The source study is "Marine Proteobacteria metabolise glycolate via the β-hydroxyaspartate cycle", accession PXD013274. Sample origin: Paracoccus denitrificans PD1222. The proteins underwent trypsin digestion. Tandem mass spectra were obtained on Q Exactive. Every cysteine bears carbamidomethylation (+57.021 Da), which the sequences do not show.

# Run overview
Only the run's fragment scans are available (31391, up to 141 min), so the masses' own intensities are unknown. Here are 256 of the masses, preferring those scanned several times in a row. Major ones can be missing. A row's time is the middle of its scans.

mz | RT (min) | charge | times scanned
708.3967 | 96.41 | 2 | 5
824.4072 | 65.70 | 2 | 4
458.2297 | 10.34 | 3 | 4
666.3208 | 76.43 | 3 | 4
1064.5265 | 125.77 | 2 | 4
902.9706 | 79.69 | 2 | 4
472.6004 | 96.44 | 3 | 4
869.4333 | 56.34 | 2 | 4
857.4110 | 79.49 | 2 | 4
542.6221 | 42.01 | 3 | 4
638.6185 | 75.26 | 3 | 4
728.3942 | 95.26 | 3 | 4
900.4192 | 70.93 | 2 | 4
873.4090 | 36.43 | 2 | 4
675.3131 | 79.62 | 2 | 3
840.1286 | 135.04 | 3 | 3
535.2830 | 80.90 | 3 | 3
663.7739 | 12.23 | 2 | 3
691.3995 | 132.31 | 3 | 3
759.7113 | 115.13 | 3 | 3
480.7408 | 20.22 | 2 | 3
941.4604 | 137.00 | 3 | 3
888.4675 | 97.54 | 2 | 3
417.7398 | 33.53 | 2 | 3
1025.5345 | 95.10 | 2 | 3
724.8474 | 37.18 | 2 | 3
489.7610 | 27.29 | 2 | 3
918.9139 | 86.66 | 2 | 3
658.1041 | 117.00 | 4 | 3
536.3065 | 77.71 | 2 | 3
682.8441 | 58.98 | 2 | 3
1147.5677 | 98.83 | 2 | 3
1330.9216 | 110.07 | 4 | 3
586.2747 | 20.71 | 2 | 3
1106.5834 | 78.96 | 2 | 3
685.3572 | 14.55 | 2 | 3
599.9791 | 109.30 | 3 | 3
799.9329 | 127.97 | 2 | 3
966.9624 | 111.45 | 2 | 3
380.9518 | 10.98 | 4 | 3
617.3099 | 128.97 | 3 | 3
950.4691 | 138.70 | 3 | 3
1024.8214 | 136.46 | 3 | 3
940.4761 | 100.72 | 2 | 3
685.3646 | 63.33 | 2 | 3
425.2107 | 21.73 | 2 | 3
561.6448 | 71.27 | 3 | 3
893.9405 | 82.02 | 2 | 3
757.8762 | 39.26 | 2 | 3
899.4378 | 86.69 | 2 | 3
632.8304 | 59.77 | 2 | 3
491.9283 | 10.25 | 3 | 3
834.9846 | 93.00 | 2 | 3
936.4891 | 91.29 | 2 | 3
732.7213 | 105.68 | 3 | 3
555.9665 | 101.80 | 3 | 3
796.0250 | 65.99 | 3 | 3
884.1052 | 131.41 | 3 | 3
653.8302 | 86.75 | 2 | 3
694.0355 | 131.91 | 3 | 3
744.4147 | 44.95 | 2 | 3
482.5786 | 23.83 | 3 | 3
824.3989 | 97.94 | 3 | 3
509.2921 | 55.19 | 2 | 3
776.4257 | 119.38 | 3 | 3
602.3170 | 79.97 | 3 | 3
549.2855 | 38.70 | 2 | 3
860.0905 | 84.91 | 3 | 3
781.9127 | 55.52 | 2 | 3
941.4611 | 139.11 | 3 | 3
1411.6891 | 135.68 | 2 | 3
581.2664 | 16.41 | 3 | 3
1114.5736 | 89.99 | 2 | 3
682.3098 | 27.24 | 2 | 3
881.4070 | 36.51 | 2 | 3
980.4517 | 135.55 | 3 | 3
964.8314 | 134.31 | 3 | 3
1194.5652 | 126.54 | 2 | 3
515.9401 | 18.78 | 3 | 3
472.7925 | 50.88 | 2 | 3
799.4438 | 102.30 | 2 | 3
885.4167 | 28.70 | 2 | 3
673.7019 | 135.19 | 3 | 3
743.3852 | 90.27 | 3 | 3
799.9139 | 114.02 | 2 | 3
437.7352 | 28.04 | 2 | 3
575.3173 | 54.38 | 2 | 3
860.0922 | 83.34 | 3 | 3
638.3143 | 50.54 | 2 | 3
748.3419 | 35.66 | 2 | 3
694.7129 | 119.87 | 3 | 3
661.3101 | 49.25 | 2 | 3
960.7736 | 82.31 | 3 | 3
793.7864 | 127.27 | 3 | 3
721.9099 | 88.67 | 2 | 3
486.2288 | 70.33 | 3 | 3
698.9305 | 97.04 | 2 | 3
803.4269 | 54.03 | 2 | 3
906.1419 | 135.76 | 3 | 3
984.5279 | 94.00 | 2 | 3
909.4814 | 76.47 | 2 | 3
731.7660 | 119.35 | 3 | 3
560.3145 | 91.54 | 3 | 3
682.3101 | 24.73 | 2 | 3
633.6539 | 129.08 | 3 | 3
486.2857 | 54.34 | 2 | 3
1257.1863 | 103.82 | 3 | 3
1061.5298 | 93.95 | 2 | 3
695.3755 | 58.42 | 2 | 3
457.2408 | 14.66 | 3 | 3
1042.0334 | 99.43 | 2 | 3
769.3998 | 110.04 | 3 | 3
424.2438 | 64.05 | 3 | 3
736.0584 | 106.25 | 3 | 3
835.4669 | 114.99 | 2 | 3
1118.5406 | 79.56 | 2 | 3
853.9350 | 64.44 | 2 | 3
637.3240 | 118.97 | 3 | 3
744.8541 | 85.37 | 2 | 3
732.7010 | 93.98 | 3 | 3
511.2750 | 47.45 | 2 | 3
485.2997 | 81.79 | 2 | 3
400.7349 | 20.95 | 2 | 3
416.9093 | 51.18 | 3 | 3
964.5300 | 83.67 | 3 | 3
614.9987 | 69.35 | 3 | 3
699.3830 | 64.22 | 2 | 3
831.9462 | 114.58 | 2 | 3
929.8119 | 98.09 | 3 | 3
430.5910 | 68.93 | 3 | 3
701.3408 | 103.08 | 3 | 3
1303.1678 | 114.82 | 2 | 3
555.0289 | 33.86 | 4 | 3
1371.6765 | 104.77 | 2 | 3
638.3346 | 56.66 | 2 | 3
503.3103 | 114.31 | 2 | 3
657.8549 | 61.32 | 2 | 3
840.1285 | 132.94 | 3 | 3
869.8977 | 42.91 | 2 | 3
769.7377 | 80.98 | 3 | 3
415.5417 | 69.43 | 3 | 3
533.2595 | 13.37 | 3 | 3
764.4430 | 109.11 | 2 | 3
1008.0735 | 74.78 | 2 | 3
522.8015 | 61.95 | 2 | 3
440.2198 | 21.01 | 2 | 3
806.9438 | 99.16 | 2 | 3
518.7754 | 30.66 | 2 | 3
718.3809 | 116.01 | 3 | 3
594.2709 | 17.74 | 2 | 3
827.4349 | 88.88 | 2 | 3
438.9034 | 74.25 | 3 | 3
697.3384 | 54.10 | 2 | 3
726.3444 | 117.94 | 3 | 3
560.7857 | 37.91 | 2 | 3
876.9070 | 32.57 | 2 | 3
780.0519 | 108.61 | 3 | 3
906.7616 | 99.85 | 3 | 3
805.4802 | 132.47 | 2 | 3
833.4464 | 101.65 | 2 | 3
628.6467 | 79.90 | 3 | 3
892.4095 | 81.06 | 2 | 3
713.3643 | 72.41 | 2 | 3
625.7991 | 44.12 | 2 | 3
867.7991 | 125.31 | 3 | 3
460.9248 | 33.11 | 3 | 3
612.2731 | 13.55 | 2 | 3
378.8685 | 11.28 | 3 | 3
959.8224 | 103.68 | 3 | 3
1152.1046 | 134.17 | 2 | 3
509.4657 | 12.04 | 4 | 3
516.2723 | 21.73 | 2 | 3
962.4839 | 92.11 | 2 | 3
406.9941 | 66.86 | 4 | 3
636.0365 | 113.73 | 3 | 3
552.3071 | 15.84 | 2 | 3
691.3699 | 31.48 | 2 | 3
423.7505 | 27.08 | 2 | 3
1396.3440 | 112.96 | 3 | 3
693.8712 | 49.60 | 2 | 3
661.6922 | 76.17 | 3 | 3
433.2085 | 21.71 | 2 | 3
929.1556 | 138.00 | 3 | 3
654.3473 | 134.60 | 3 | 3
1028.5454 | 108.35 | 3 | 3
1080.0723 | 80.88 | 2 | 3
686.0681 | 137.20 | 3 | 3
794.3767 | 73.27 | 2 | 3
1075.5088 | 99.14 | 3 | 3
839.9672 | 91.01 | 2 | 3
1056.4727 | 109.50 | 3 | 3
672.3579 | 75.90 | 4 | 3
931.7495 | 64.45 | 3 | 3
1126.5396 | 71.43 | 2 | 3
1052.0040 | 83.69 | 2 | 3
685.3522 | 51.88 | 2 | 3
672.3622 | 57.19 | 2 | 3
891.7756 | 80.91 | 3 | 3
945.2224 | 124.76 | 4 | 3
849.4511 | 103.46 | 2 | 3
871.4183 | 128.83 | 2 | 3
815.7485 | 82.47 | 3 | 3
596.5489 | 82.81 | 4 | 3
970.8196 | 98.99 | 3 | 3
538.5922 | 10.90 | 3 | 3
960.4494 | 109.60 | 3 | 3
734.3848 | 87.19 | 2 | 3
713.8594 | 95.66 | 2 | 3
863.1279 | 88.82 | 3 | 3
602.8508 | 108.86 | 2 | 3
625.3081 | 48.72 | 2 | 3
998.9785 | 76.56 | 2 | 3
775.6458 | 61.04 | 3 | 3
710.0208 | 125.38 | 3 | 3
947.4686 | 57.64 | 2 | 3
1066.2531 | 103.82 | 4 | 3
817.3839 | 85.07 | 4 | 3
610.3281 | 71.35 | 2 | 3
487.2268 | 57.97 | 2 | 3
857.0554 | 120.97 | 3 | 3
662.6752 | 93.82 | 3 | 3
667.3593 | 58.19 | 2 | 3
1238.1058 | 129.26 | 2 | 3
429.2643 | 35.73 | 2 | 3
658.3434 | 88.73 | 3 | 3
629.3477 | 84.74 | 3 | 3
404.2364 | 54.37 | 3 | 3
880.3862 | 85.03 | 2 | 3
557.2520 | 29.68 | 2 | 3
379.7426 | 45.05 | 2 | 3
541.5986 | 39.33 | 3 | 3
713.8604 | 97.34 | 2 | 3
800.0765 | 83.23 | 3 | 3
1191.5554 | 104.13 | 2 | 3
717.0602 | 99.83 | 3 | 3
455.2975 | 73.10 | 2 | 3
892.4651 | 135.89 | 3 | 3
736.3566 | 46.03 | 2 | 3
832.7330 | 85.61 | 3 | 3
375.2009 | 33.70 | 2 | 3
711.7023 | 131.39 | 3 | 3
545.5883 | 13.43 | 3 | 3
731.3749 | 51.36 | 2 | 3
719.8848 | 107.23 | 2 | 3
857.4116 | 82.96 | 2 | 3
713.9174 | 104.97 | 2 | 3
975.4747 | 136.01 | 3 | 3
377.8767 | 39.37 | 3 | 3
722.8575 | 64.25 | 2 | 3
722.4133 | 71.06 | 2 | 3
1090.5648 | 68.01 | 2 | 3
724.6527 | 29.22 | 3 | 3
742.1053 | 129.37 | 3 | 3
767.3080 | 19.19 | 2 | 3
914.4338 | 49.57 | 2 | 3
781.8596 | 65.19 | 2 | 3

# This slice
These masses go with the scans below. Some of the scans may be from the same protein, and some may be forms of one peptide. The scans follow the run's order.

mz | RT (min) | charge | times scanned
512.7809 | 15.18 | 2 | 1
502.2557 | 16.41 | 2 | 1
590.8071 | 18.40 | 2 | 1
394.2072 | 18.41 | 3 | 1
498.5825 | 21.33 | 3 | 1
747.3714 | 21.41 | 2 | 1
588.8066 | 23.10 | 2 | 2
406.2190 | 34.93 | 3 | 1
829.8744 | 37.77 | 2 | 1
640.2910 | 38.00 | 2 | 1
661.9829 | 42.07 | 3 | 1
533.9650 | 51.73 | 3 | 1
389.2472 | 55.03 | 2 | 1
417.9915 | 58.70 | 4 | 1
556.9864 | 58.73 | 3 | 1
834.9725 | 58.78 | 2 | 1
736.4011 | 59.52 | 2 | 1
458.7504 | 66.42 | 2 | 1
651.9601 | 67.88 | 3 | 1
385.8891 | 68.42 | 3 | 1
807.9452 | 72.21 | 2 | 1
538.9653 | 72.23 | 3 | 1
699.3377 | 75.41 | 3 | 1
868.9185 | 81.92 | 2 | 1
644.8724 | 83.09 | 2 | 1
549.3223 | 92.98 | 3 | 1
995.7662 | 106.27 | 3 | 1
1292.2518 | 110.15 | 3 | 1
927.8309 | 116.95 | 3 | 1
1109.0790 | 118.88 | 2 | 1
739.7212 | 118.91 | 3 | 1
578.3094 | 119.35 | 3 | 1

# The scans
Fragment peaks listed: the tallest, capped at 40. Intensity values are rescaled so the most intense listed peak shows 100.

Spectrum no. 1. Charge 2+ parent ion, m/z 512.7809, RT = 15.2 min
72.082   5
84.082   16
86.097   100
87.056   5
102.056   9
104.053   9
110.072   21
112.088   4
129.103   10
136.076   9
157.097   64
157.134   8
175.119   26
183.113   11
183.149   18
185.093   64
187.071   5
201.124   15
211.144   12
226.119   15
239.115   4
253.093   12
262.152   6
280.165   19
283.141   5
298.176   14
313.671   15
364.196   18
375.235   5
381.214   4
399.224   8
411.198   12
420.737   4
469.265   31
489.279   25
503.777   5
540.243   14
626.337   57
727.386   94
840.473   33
Top candidate: SPITHNLSR (confidence 0.99)
Identified fragments:
imm(L/I): 86.10
imm(N): 87.06
imm(H): 110.07
imm(R-17): 112.09
a2: 157.10
y1: 175.12
int LS-18: 183.11
int PI-28: 183.15
b2: 185.09
int LS: 201.12
int PI: 211.14
int TH: 239.12
y2: 262.15
b3-18: 280.17
b3: 298.18
y5^2: 313.67
y6^2: 364.20
y3: 375.24
b4-18: 381.21
b4: 399.22
y7^2: 420.74
y8^2: 469.27
y4: 489.28
parent-18^2: 503.78
y5: 626.34
y6: 727.39
y7: 840.47

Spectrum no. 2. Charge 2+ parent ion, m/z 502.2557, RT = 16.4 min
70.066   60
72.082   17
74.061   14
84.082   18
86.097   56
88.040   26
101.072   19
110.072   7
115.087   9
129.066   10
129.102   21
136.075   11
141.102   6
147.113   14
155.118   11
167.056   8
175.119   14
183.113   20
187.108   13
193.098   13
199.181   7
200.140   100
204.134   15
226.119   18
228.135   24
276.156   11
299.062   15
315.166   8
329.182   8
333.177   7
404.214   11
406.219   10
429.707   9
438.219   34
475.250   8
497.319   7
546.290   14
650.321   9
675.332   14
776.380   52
Top candidate: NLTEAAAEGK (confidence 0.99)
Identified fragments:
imm(T): 74.06
imm(K-17): 84.08
imm(L/I): 86.10
y1-18: 129.10
y1: 147.11
y2-17: 187.11
a2: 200.14
y2: 204.13
b2: 228.14
y3-18: 315.17
b3: 329.18
y3: 333.18
y4: 404.21
y5: 475.25
y6: 546.29
y7: 675.33
y8: 776.38

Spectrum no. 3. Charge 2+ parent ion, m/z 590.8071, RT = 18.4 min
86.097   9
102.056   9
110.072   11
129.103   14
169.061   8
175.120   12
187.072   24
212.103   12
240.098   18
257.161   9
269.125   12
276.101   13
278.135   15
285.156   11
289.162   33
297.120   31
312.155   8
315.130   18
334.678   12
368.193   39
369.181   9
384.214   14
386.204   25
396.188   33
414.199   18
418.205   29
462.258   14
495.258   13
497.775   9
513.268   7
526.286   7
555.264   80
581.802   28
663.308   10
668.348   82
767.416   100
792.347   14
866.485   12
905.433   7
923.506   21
Top candidate: EGAGVVIHEGGR (confidence 0.99)
Identified fragments:
imm(L/I): 86.10
a1: 102.06
imm(H): 110.07
b2-18: 169.06
y1: 175.12
b2: 187.07
b3-18: 240.10
int GAGV: 285.16
y3: 289.16
b4-18: 297.12
b4: 315.13
y6^2: 334.68
y7^2: 384.21
a5: 386.20
b5-18: 396.19
b5: 414.20
y4: 418.21
y9^2: 462.26
b6-18: 495.26
y10^2: 497.78
b6: 513.27
y11^2: 526.29
y5: 555.26
parent-18^2: 581.80
y6: 668.35
y7: 767.42
y8: 866.49
y9: 923.51

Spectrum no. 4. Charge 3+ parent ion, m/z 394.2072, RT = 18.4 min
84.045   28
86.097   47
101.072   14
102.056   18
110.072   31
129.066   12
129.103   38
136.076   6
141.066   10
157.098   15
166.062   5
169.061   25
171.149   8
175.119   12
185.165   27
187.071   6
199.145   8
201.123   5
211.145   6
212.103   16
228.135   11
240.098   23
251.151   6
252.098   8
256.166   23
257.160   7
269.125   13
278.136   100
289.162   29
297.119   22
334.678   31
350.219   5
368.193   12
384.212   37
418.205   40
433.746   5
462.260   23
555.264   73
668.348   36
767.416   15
Same neutral mass as scan 3, at another charge and at about the same time. The peaks in common include scan 3's y3, y4, y5, y6, y6^2, y7, y7^2 and y9^2.
Top candidate: EGAGVVIHEGGR (confidence 0.99)
Identified fragments:
imm(E-18): 84.05
imm(L/I): 86.10
int GA-28: 101.07
a1: 102.06
imm(H): 110.07
int GA: 129.07
int GV-28: 129.10
int GV: 157.10
b2-18: 169.06
int VV-28: 171.15
y1: 175.12
b2: 187.07
int VV: 199.15
int AGV: 228.14
b3-18: 240.10
int IH: 251.15
int GVV: 256.17
y5^2: 278.14
y3: 289.16
b4-18: 297.12
y6^2: 334.68
int VIH: 350.22
y7^2: 384.21
y4: 418.21
y8^2: 433.75
y9^2: 462.26
y5: 555.26
y6: 668.35
y7: 767.42

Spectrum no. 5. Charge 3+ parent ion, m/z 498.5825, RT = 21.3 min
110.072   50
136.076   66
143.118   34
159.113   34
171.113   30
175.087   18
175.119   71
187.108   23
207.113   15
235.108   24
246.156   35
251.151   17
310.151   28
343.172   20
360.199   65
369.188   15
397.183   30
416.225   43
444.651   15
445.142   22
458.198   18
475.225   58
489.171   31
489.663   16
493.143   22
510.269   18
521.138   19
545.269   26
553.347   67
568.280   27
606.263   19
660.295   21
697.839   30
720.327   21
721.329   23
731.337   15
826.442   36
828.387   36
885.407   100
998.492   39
Top candidate: VSTAHLGPADESGPR (confidence 0.99)
Identified fragments:
imm(H): 110.07
a2: 159.11
y1: 175.12
b2: 187.11
int TAH: 310.15
int STAH: 397.18
y4: 416.23
y5: 545.27
y11^2: 568.28
y6: 660.30
y14^2: 697.84
y7: 731.34
y8: 828.39
y9: 885.41
y10: 998.49

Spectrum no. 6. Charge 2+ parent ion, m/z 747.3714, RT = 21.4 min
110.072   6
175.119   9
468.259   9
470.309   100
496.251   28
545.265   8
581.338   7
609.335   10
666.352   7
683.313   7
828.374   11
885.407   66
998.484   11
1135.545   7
The same neutral mass as scan 5, at another charge and at about the same time. The peaks in common include that scan's y1, y5, y8, y9 and y10.
Top candidate: VSTAHLGPADESGPR (confidence 0.90)
Identified fragments:
imm(H): 110.07
y1: 175.12
b5: 496.25
y5: 545.27
a6: 581.34
b6: 609.34
b7: 666.35
y8: 828.37
y9: 885.41
y10: 998.48
y11: 1135.55

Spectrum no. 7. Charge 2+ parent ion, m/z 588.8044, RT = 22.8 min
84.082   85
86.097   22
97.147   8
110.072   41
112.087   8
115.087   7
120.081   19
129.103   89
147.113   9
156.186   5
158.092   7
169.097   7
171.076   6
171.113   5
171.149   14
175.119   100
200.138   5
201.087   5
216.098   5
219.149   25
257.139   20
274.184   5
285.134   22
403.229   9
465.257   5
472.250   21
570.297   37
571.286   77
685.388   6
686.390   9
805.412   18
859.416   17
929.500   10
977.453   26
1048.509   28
Top candidate: KAGDSFVPAER (confidence 0.99)
Identified fragments:
imm(K-17): 84.08
imm(R-17): 112.09
imm(F): 120.08
y1-17: 158.09
y1: 175.12
b2: 200.14
y4: 472.25
y7: 805.41
y9: 977.45
y10: 1048.51

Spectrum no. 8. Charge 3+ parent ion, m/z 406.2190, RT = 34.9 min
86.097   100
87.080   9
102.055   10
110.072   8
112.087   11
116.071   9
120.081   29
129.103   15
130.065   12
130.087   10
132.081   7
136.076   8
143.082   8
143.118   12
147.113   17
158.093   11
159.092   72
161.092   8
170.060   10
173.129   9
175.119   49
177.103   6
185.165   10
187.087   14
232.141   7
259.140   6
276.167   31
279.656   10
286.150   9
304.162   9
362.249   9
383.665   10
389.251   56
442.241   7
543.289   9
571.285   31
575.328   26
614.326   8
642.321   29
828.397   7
Top candidate: AVRDEAWLTR (confidence 0.99)
Identified fragments:
imm(L/I): 86.10
imm(E): 102.06
imm(R-17): 112.09
a2: 143.12
y1-17: 158.09
imm(W): 159.09
y1: 175.12
y2-17: 259.14
y2: 276.17
y4-17^2: 279.66
y3: 389.25
b4: 442.24
a5: 543.29
b5: 571.29
y4: 575.33
a6: 614.33
b6: 642.32
b7: 828.40

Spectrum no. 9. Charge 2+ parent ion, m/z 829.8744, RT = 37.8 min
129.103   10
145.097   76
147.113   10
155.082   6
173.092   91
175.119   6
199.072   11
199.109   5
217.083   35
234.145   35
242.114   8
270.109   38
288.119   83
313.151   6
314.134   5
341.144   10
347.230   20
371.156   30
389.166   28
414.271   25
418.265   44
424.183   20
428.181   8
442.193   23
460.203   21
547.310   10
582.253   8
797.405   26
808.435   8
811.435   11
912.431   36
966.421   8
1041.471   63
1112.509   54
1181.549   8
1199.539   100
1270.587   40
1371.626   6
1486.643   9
Top candidate: TADTASAEDSYEALSK (confidence 0.99)
Identified fragments:
y1-18: 129.10
a2: 145.10
y1: 147.11
b2-18: 155.08
b2: 173.09
int DT-18: 199.07
int DT: 217.08
y2: 234.15
b3-18: 270.11
b3: 288.12
y3: 347.23
b4-18: 371.16
b4: 389.17
y4: 418.27
b5-18: 442.19
b5: 460.20
y5: 547.31
y7: 797.41
y8: 912.43
y9: 1041.47
y10: 1112.51
y11: 1199.54
y12: 1270.59
y13: 1371.63
y14: 1486.64

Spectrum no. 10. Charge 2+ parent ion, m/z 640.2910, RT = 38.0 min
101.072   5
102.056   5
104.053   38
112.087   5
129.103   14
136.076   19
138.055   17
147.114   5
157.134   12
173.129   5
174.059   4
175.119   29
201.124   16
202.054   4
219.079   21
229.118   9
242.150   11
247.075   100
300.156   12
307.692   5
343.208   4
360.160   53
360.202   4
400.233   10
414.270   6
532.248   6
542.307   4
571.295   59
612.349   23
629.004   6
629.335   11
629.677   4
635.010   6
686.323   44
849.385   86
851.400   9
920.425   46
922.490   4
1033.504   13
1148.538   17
Top candidate: MDLAYDGNGPAR (confidence 0.99)
Identified fragments:
imm(M): 104.05
imm(R-17): 112.09
imm(Y): 136.08
y1: 175.12
int DL-28: 201.12
a2: 219.08
int DL: 229.12
b2: 247.08
int DLA: 300.16
y3: 343.21
b3: 360.16
y4: 400.23
y6: 571.30
y7: 686.32
y8: 849.39
y9: 920.43
y10: 1033.50
y11: 1148.54

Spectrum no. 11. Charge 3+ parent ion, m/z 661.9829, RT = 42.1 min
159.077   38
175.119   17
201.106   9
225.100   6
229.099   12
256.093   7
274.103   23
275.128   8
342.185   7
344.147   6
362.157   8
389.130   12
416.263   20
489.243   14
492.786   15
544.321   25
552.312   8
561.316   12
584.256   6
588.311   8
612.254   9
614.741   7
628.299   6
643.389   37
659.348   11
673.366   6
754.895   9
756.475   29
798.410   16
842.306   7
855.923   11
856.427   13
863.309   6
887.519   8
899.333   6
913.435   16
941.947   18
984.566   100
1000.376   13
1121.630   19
Top candidate: TGDDSYSHHPMIVQGLAR (confidence 0.99)
Identified fragments:
b2: 159.08
y1: 175.12
int PM-28: 201.11
int SH: 225.10
int PM: 229.10
b3-18: 256.09
b3: 274.10
int HH: 275.13
int PMI: 342.19
int SHH-18: 344.15
int SHH: 362.16
b4: 389.13
y4: 416.26
y9^2: 492.79
y5: 544.32
y10^2: 561.32
b11^2: 614.74
y17^3: 628.30
y6: 643.39
y12^2: 673.37
y13^2: 754.90
y7: 756.48
y14^2: 798.41
y15^2: 855.92
y15^2+i: 856.43
b8: 863.31
y8: 887.52
y16^2: 913.44
y17^2: 941.95
y9: 984.57
b9: 1000.38
y10: 1121.63

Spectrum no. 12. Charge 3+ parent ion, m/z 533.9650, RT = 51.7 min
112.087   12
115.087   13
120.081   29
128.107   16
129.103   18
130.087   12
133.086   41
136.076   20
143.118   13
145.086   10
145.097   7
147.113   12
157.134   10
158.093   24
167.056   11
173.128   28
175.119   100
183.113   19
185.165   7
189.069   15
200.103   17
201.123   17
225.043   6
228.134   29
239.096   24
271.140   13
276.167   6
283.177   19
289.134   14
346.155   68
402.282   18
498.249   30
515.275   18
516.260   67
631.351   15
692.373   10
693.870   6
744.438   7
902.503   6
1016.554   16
Top candidate: VTAQALNSAINDVRK (confidence 0.99)
Identified fragments:
imm(R-17): 112.09
y1-18: 129.10
y1-17: 130.09
y1: 147.11
a2: 173.13
b2-18: 183.11
b2: 201.12
y3: 402.28
y5: 631.35
y6: 744.44
y8: 902.50
y9: 1016.55

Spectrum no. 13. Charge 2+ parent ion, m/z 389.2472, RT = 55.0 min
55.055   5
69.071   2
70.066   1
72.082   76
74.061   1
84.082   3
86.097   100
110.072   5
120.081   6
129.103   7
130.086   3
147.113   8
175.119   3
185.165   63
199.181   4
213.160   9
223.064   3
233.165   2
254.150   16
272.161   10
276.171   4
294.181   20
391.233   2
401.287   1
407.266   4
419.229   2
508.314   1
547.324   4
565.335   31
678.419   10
Top candidate: VIGTLFK (confidence 0.99)
Identified fragments:
imm(V): 72.08
imm(T): 74.06
imm(K-17): 84.08
imm(L/I): 86.10
imm(F): 120.08
y1-18: 129.10
y1-17: 130.09
y1: 147.11
a2: 185.17
b2: 213.16
int IGT-18: 254.15
int IGT: 272.16
y2-18: 276.17
y2: 294.18
y3: 407.27
int GTLF: 419.23
y4: 508.31
y5-18: 547.32
y5: 565.34
y6: 678.42

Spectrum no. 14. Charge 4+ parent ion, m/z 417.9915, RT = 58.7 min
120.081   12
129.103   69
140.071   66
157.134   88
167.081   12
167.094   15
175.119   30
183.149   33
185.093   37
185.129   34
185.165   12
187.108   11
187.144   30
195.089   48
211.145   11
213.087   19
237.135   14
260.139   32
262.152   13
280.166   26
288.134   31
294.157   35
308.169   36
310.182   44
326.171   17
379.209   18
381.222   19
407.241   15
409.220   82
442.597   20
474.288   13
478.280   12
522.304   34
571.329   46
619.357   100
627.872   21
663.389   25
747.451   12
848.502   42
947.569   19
Top candidate: ETLALGHVTKPIFSR (confidence 0.99)
Identified fragments:
imm(F): 120.08
int LA-28: 157.13
int GH-28: 167.09
y1: 175.12
int PI-28: 183.15
int LA: 185.13
int GH: 195.09
int PI: 211.15
b2-18: 213.09
int HV: 237.14
y2: 262.15
int GHV: 294.16
y5^2: 310.18
b3-18: 326.17
int ALGH: 379.21
y10^3: 381.22
int LGHV: 407.24
y3: 409.22
y12^3: 442.60
y8^2: 474.29
y4: 522.30
y10^2: 571.33
y5: 619.36
y11^2: 627.87
y12^2: 663.39
y6: 747.45
y7: 848.50
y8: 947.57

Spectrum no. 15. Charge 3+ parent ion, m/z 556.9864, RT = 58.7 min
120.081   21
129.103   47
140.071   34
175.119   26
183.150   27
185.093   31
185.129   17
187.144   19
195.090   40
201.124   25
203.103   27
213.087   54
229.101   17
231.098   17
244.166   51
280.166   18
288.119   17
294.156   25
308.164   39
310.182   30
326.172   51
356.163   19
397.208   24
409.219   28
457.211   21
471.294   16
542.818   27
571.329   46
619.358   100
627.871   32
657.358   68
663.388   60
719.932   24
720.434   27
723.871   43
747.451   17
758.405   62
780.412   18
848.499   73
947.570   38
Same neutral mass as scan 14, in a different charge state and at about the same time. Recurring here: scan 14's y5, y5^2, y6, y7, y8, y10^2, y11^2 and y12^2.
Top candidate: ETLALGHVTKPIFSR (confidence 0.99)
Identified fragments:
imm(F): 120.08
y1: 175.12
int LA: 185.13
int GH: 195.09
int VT: 201.12
a2: 203.10
b2-18: 213.09
b2: 231.10
int GHV: 294.16
y5^2: 310.18
b3-18: 326.17
b4-18: 397.21
y3: 409.22
y9^2: 542.82
y10^2: 571.33
y5: 619.36
y11^2: 627.87
y12^2: 663.39
y13^2: 719.93
y13^2+i: 720.43
y6: 747.45
y7: 848.50
y8: 947.57

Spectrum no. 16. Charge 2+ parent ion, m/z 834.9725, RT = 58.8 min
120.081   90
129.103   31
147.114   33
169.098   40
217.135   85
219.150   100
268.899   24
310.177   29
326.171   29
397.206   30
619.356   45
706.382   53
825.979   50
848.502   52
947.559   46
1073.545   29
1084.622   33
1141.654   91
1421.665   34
Same neutral mass as scan 14, in a different charge state and at about the same time. The peaks in common include that scan's y5, y7 and y8.
Top candidate: ETLALGHVTKPIFSR (confidence 0.90)
Identified fragments:
imm(F): 120.08
b3-18: 326.17
b4-18: 397.21
y5: 619.36
parent-18^2: 825.98
y7: 848.50
y8: 947.56
y9: 1084.62
y10: 1141.65

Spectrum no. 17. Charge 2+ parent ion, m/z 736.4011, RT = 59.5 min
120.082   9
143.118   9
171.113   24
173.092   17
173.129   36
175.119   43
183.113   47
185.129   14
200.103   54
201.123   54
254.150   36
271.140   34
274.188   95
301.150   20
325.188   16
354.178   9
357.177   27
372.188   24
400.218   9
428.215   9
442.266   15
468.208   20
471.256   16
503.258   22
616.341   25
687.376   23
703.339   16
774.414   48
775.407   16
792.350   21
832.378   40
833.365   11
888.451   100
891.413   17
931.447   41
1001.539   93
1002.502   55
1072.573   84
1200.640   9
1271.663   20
Compared with scan 12, this peptide measures about 128.09 Da lighter. The peaks in common include that scan's b2. Shifted by that mass: scan 12's y5 to 503.26 (y4 here), y6 to 616.34 (y5 here), y8 to 774.41 (y7 here), y9 to 888.45 (y8 here).
Top candidate: VTAQALNSAINDVR (confidence 0.90)
Identified fragments:
int TA: 173.09
a2: 173.13
y1: 175.12
b2-18: 183.11
int AL: 185.13
int AQ: 200.10
b2: 201.12
b3-18: 254.15
int AQA: 271.14
y2: 274.19
int TAQ: 301.15
y3-17: 372.19
b4: 400.22
b5: 471.26
y4: 503.26
y5: 616.34
y6: 687.38
y7: 774.41
y8: 888.45
y9: 1001.54
y10: 1072.57
y11: 1200.64
y12: 1271.66

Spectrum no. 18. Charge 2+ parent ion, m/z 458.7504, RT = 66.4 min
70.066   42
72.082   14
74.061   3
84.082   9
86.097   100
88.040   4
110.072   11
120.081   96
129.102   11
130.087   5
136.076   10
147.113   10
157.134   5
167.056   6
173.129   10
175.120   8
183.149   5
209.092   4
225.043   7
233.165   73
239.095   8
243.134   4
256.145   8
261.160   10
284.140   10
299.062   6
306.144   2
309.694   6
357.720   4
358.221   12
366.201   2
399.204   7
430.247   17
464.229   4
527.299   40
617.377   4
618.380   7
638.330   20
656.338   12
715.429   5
Top candidate: FIEPPWK (confidence 0.99)
Identified fragments:
imm(P): 70.07
imm(K-17): 84.08
imm(L/I): 86.10
imm(F): 120.08
y1-18: 129.10
y1-17: 130.09
y1: 147.11
a2: 233.17
int IE: 243.13
int PW-28: 256.15
b2: 261.16
int PW: 284.14
y3: 430.25
y4: 527.30
y5-18: 638.33
y5: 656.34

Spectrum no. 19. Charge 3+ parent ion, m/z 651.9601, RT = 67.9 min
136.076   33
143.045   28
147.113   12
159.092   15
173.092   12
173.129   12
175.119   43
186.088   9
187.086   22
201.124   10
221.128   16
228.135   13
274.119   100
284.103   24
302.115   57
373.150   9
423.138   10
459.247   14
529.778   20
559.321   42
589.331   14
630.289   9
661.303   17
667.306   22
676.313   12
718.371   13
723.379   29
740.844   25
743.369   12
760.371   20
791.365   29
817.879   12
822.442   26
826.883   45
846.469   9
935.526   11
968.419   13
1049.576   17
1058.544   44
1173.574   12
Top candidate: DWATFCDPDKESLVDR (confidence 0.99)
Identified fragments:
imm(W): 159.09
int AT: 173.09
int SL-28: 173.13
y1: 175.12
int SL: 201.12
a2: 274.12
b2-18: 284.10
b2: 302.12
b3: 373.15
y9^2: 529.78
y5: 589.33
y11^2: 667.31
y6: 718.37
y12^2: 740.84
y13^2: 791.37
y14-18^2: 817.88
y14^2: 826.88
y7: 846.47
y9: 1058.54
y10: 1173.57

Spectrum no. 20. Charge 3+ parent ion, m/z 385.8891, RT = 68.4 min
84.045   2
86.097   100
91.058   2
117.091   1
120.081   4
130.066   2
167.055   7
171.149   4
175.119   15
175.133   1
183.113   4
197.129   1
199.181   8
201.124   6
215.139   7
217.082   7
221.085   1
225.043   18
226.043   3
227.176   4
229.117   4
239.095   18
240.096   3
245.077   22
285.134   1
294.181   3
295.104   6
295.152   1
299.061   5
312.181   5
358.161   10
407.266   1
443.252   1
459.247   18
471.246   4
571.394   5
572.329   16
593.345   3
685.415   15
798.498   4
Top candidate: LDEIIIFHR (confidence 0.99)
Identified fragments:
imm(E-18): 84.05
imm(L/I): 86.10
imm(F): 120.08
y1: 175.12
int II-28: 199.18
a2: 201.12
int DE-28: 217.08
int II: 227.18
b2: 229.12
int DE: 245.08
int FH: 285.13
y2-17: 295.15
y2: 312.18
b3: 358.16
a4: 443.25
y3: 459.25
b4: 471.25
y4: 572.33
y5: 685.42
y6: 798.50

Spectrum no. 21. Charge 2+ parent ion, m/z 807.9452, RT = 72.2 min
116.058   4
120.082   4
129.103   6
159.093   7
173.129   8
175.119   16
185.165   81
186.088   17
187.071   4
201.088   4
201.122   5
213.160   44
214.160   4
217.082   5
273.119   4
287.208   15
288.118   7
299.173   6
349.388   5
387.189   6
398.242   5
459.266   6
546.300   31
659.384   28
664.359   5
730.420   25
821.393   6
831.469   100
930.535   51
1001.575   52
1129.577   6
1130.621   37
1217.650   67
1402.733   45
Top candidate: VIGQSEAVTAISNAVR (confidence 0.99)
Identified fragments:
int VT-28: 173.13
y1: 175.12
a2: 185.17
int GQ: 186.09
int EA: 201.09
int VT: 201.12
b2: 213.16
int SE: 217.08
int GQS: 273.12
int SEA: 288.12
int IGQ: 299.17
int SEAV: 387.19
b4: 398.24
y4: 459.27
y5: 546.30
y6: 659.38
y13-18^2: 664.36
y7: 730.42
y8: 831.47
y9: 930.54
y10: 1001.58
y11: 1130.62
y12: 1217.65
y14: 1402.73

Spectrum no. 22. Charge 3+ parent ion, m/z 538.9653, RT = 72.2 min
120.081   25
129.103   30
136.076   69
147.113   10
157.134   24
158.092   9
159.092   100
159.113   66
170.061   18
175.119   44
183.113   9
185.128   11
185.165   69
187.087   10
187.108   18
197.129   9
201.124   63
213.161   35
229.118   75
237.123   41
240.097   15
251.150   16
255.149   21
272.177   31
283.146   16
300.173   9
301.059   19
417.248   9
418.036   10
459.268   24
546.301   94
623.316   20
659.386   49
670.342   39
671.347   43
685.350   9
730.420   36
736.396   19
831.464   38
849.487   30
The same neutral mass as scan 21, in a different charge state and at about the same time. Recurring here: that scan's b2, y1, y4, y5, y6, y7 and y8.
Top candidate: VIGQSEAVTAISNAVR (confidence 0.99)
Identified fragments:
y1-17: 158.09
y1: 175.12
a2: 185.17
b2: 213.16
y4: 459.27
y5: 546.30
y6: 659.39
b7: 685.35
y7: 730.42
y8: 831.46

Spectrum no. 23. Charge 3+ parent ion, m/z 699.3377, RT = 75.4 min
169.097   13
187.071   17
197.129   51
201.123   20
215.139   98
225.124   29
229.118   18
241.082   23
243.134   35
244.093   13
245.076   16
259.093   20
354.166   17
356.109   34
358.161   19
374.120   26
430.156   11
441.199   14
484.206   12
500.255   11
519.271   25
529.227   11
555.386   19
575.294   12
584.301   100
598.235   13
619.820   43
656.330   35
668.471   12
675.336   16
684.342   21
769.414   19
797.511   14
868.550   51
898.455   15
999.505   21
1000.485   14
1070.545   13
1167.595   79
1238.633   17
Top candidate: EIEEDIEAPATELHALCR (confidence 0.99)
Identified fragments:
int AP: 169.10
int DI-28: 201.12
a2: 215.14
b2-18: 225.12
int DI: 229.12
int EE-18: 241.08
b2: 243.13
int ED: 245.08
int EE: 259.09
b3-18: 354.17
int EED-18: 356.11
int EDI: 358.16
int EED: 374.12
y8^2: 500.26
y4: 519.27
y10-18^2: 575.29
y10^2: 584.30
b5-18: 598.24
y11^2: 619.82
y5: 656.33
y12-18^2: 675.34
y12^2: 684.34
y6: 769.41
y7: 898.46
y8: 999.51
y9: 1070.55
y10: 1167.60
y11: 1238.63
Probable co-eluting peptide: ADENVAELPVVIK/2 at m/z 698.89, with b2 187.07, b4 430.16, b5 529.23, y5 555.39, y6 668.47, y7 797.51, y8 868.55

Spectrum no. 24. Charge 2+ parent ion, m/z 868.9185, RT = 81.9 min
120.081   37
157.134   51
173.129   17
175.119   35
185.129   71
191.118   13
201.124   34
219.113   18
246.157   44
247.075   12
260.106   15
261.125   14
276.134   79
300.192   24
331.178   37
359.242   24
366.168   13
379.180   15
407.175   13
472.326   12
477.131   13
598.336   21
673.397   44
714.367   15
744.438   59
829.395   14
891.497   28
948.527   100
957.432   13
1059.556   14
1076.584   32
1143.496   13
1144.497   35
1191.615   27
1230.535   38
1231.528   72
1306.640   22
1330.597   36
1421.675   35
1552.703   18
Top candidate: ALMDDDQGFASNLIAR (confidence 0.99)
Identified fragments:
imm(F): 120.08
a2: 157.13
y1: 175.12
b2: 185.13
int FA-28: 191.12
int FA: 219.11
y2: 246.16
int MD: 247.08
int GFA: 276.13
y3: 359.24
y4: 472.33
int MDDD: 477.13
y6: 673.40
y7: 744.44
y8: 891.50
y9: 948.53
y10-17: 1059.56
y10: 1076.58
y11: 1191.62
y12: 1306.64
y13: 1421.68
y14: 1552.70

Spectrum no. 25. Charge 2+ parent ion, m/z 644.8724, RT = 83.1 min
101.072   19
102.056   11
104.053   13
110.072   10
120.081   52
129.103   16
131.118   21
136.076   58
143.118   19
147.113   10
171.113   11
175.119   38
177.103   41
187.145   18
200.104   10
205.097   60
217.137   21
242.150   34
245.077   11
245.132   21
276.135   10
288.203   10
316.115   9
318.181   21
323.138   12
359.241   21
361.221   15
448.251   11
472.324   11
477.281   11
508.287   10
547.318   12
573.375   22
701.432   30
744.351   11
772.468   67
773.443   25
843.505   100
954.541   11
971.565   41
Top candidate: GFLQAAQTIAIR (confidence 0.99)
Identified fragments:
imm(Q): 101.07
imm(F): 120.08
y1: 175.12
a2: 177.10
int QA: 200.10
b2: 205.10
int LQ: 242.15
y2: 288.20
b3: 318.18
y3: 359.24
y4: 472.32
y9-18^2: 477.28
y5: 573.38
y6: 701.43
y7: 772.47
y8: 843.51
y9-17: 954.54
y9: 971.57

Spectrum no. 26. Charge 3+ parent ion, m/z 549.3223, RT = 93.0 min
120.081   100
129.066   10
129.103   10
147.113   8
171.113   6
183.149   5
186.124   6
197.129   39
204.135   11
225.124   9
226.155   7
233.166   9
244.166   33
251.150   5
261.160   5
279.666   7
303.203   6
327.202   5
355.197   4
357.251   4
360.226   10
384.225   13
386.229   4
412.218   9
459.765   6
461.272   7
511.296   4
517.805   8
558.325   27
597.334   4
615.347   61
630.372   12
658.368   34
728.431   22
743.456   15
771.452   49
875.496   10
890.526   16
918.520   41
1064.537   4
Top candidate: RPLGSFLFLGPTGVGK (confidence 0.80) or RPIGSFLFLGPTGVGK (confidence 0.10)
The I/L forms fit the peaks equally well.
Identified fragments for the first candidate:
imm(F): 120.08
y1-18: 129.10
y1: 147.11
int LG: 171.11
y2-18: 186.12
y2: 204.14
int FL-28: 233.17
int FL: 261.16
y6^2: 279.67
y3: 303.20
int PLGS: 355.20
y4: 360.23
b7^2: 386.23
int PTGVG: 412.22
b8^2: 459.77
y5: 461.27
b5: 511.30
y6: 558.33
y7-18: 597.33
y7: 615.35
a6: 630.37
b6: 658.37
y8: 728.43
a7: 743.46
b7: 771.45
y9: 875.50
a8: 890.53
b8: 918.52

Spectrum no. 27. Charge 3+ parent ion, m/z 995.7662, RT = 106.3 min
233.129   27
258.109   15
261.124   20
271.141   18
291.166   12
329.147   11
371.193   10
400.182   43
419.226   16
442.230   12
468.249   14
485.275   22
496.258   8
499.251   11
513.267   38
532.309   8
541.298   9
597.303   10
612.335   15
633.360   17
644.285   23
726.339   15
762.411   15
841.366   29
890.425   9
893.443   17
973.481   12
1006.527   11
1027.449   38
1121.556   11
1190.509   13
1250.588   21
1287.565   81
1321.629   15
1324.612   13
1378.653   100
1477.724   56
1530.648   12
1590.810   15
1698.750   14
Top candidate: DKAEELGFTFADMGGEPYWDETSAYR (confidence 0.90)
Identified fragments:
y4: 496.26
y5: 597.30
y10^2: 644.29
y6: 726.34
y7: 841.37
b8: 890.43
y8: 1027.45
y9: 1190.51
y10: 1287.57
b12: 1324.61
y13: 1530.65
b16: 1698.75
Probable co-eluting peptide: AAGAEIVGAEDLMETIQSGK/2 at m/z 995.49, with b4 271.14, y3 291.17, b5 400.18, y4 419.23, b6 513.27, y5 532.31, b7 612.34, y6 633.36, y8 893.44, y9 1006.53, y10 1121.56, y11 1250.59, y12 1321.63, y13 1378.65, y14 1477.72, y15 1590.81

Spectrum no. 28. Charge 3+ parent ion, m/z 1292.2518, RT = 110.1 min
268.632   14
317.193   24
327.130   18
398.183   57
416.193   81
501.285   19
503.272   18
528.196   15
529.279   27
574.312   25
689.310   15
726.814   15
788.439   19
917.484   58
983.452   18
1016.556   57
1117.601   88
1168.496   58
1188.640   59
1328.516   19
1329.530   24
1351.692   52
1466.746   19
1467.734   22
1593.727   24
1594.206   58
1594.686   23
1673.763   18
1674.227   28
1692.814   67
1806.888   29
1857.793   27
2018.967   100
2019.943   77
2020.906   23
Top candidate: WTQICPDGEEVHFAADPDNPEDYATVETLAWAAR (confidence 0.99)
Identified fragments:
y3: 317.19
int PDN: 327.13
b3-18: 398.18
b3: 416.19
a4: 501.29
y4: 503.27
int PDGEE: 528.20
b4: 529.28
y5: 574.31
b5: 689.31
b12^2: 726.81
y7: 788.44
y8: 917.48
y9: 1016.56
y10: 1117.60
y11: 1188.64
y12: 1351.69
y13: 1466.75
y29^2: 1593.73
b28^2: 1594.69
y30^2: 1673.76
y15: 1692.81
y16: 1806.89
y18: 2018.97

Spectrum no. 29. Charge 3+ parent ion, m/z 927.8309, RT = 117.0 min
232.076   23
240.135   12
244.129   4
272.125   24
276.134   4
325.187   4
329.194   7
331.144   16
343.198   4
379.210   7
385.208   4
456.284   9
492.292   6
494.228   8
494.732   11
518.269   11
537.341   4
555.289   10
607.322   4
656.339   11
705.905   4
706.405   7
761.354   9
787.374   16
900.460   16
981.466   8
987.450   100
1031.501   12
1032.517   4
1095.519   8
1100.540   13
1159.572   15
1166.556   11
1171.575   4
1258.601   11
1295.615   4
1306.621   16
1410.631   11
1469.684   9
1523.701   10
Top candidate: QTLIVLTSNLGAQALSALPEGADSGQAR (confidence 0.90)
Identified fragments:
b3-18: 325.19
b3: 343.20
b4: 456.28
y10^2: 494.23
y5: 518.27
b5-18: 537.34
y8: 761.35
y10: 987.45
y11: 1100.54
y12: 1171.58
y13: 1258.60
Probable co-eluting peptide: DGVLYFQMIMTPEGPR/2 at m/z 927.45, with b3 272.13, y3 329.19, b4 385.21, y5 555.29, y6 656.34, y7 787.37, y8 900.46, y9 1031.50, y11 1306.62, y12 1469.68

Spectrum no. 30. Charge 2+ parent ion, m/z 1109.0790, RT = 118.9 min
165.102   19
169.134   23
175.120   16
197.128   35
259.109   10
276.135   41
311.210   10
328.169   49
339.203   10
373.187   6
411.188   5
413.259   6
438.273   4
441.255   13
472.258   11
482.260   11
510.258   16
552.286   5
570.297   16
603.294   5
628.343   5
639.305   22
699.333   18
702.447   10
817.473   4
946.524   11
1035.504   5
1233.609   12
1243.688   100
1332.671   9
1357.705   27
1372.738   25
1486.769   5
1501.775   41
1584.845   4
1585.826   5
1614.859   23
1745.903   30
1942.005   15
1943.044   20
Top candidate: FQPVMIEEPTVEDTISILR (confidence 0.99)
Identified fragments:
int PV-28: 169.13
y1: 175.12
int PV: 197.13
b2-17: 259.11
b2: 276.14
int PVM: 328.17
b3: 373.19
int PVMI: 441.26
b4: 472.26
int PVMIE: 570.30
b5: 603.29
y6: 702.45
y7: 817.47
y8: 946.52
y11: 1243.69
y12: 1372.74
y13: 1501.78
y14: 1614.86
y15: 1745.90
y17: 1942.01

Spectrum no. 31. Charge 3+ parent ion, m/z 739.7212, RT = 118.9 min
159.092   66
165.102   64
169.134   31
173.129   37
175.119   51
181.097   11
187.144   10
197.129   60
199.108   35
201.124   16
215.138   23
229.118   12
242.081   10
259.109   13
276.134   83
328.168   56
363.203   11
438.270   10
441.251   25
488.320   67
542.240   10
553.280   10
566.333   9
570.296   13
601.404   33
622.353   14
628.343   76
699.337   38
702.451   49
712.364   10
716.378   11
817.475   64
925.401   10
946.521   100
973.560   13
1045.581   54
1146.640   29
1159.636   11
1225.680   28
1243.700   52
Same neutral mass as scan 30, at another charge and at about the same time. The peaks in common include that scan's b2, y1, y6, y7, y8 and y11.
Top candidate: FQPVMIEEPTVEDTISILR (confidence 0.99)
Identified fragments:
int PV-28: 169.13
int TV-28: 173.13
y1: 175.12
int PT-18: 181.10
int TI-28: 187.14
int PV: 197.13
int PT: 199.11
int TV: 201.12
int TI: 215.14
int VE: 229.12
b2-17: 259.11
b2: 276.13
int PVM: 328.17
int PVMI: 441.25
y4: 488.32
int PVMIE: 570.30
y5: 601.40
y11^2: 622.35
int PVMIEE: 699.34
y6: 702.45
b6: 716.38
y7: 817.48
y8: 946.52
y9: 1045.58
y10: 1146.64
y11-18: 1225.68
y11: 1243.70

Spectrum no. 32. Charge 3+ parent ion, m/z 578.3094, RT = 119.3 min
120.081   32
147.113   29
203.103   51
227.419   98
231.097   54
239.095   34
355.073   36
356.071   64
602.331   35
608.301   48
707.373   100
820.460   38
Top candidate: TEIAEVAQALVEQGFK (confidence 0.90)
Identified fragments:
imm(F): 120.08
y1: 147.11
a2: 203.10
b2: 231.10
y5: 608.30
y6: 707.37
y7: 820.46

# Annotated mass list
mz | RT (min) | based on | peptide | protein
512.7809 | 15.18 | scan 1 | SPITHNLSR | Glutathionylspermidine synthase (A1B1F8)
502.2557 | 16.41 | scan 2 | NLTEAAAEGK | clpB
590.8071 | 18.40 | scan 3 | EGAGVVIHEGGR | Glutathionylspermidine synthase (A1B1F8)
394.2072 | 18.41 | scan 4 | EGAGVVIHEGGR | Glutathionylspermidine synthase (A1B1F8)
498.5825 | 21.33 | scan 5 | VSTAHLGPADESGPR | clpB
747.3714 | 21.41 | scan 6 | VSTAHLGPADESGPR | clpB
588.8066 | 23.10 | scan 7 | KAGDSFVPAER | clpB
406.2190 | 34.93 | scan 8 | AVRDEAWLTR | Glutathionylspermidine synthase (A1B1F8)
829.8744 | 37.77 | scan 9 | TADTASAEDSYEALSK | clpB
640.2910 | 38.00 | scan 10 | MDLAYDGNGPAR | Glutathionylspermidine synthase (A1B1F8)
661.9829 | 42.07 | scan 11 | TGDDSYSHHPMIVQGLAR | Glutathionylspermidine synthase (A1B1F8)
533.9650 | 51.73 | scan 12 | VTAQALNSAINDVRK | clpB
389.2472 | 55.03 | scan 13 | VIGTLFK | Glutathionylspermidine synthase (A1B1F8)
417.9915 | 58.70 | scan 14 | ETLALGHVTKPIFSR | Glutathionylspermidine synthase (A1B1F8)
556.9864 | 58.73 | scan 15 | ETLALGHVTKPIFSR | Glutathionylspermidine synthase (A1B1F8)
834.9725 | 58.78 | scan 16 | ETLALGHVTKPIFSR | Glutathionylspermidine synthase (A1B1F8)
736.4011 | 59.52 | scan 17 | VTAQALNSAINDVR | clpB
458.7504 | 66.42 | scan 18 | FIEPPWK | Glutathionylspermidine synthase (A1B1F8)
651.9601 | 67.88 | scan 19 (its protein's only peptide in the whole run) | DWATFCDPDKESLVDR | Multisubunit potassium/proton antiporter, PhaG subunit (A1AZX0) (rests on one peptide)
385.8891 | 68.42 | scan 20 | LDEIIIFHR | clpB
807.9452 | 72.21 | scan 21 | VIGQSEAVTAISNAVR | clpB
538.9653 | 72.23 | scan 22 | VIGQSEAVTAISNAVR | clpB
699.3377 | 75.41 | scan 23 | EIEEDIEAPATELHALCR | Glutathionylspermidine synthase (A1B1F8)
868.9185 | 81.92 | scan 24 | ALMDDDQGFASNLIAR | clpB
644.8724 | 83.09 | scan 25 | GFLQAAQTIAIR | clpB
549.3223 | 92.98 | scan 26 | RPLGSFLFLGPTGVGK (I or L uncertain) | clpB
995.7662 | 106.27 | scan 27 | DKAEELGFTFADMGGEPYWDETSAYR | Glutathionylspermidine synthase (A1B1F8)
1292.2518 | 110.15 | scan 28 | WTQICPDGEEVHFAADPDNPEDYATVETLAWAAR | Glutathionylspermidine synthase (A1B1F8)
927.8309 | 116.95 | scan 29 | QTLIVLTSNLGAQALSALPEGADSGQAR | clpB
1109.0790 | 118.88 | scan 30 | FQPVMIEEPTVEDTISILR | clpB
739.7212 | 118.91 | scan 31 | FQPVMIEEPTVEDTISILR | clpB
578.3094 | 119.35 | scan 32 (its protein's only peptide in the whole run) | TEIAEVAQALVEQGFK | Short-chain dehydrogenase/reductase SDR (A1B804) (rests on one peptide)

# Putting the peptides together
- Scans 1, 3, 4, 8, 10, 11, 13, 14, 15, 16, 18, 23, 27 and 28: 11 peptides of Glutathionylspermidine synthase (Pden_1247, A1B1F8). These scans cover residues 14-39, 44-61, 67-76, 102-113, 163-196, 225-231, 254-260, 313-339, 344-361 and 391-399 of its 407 residues.
- Scans 2, 5, 6, 7, 9, 12, 17, 20, 21, 22, 24, 25, 26, 29, 30 and 31: 13 peptides of Chaperone protein ClpB (clpB, A1AY35). These scans cover residues 12-23, 37-52, 100-110, 131-145, 148-163, 167-176, 333-351, 568-583, 594-609, 709-736, 755-763 and 857-871 of its 875 residues.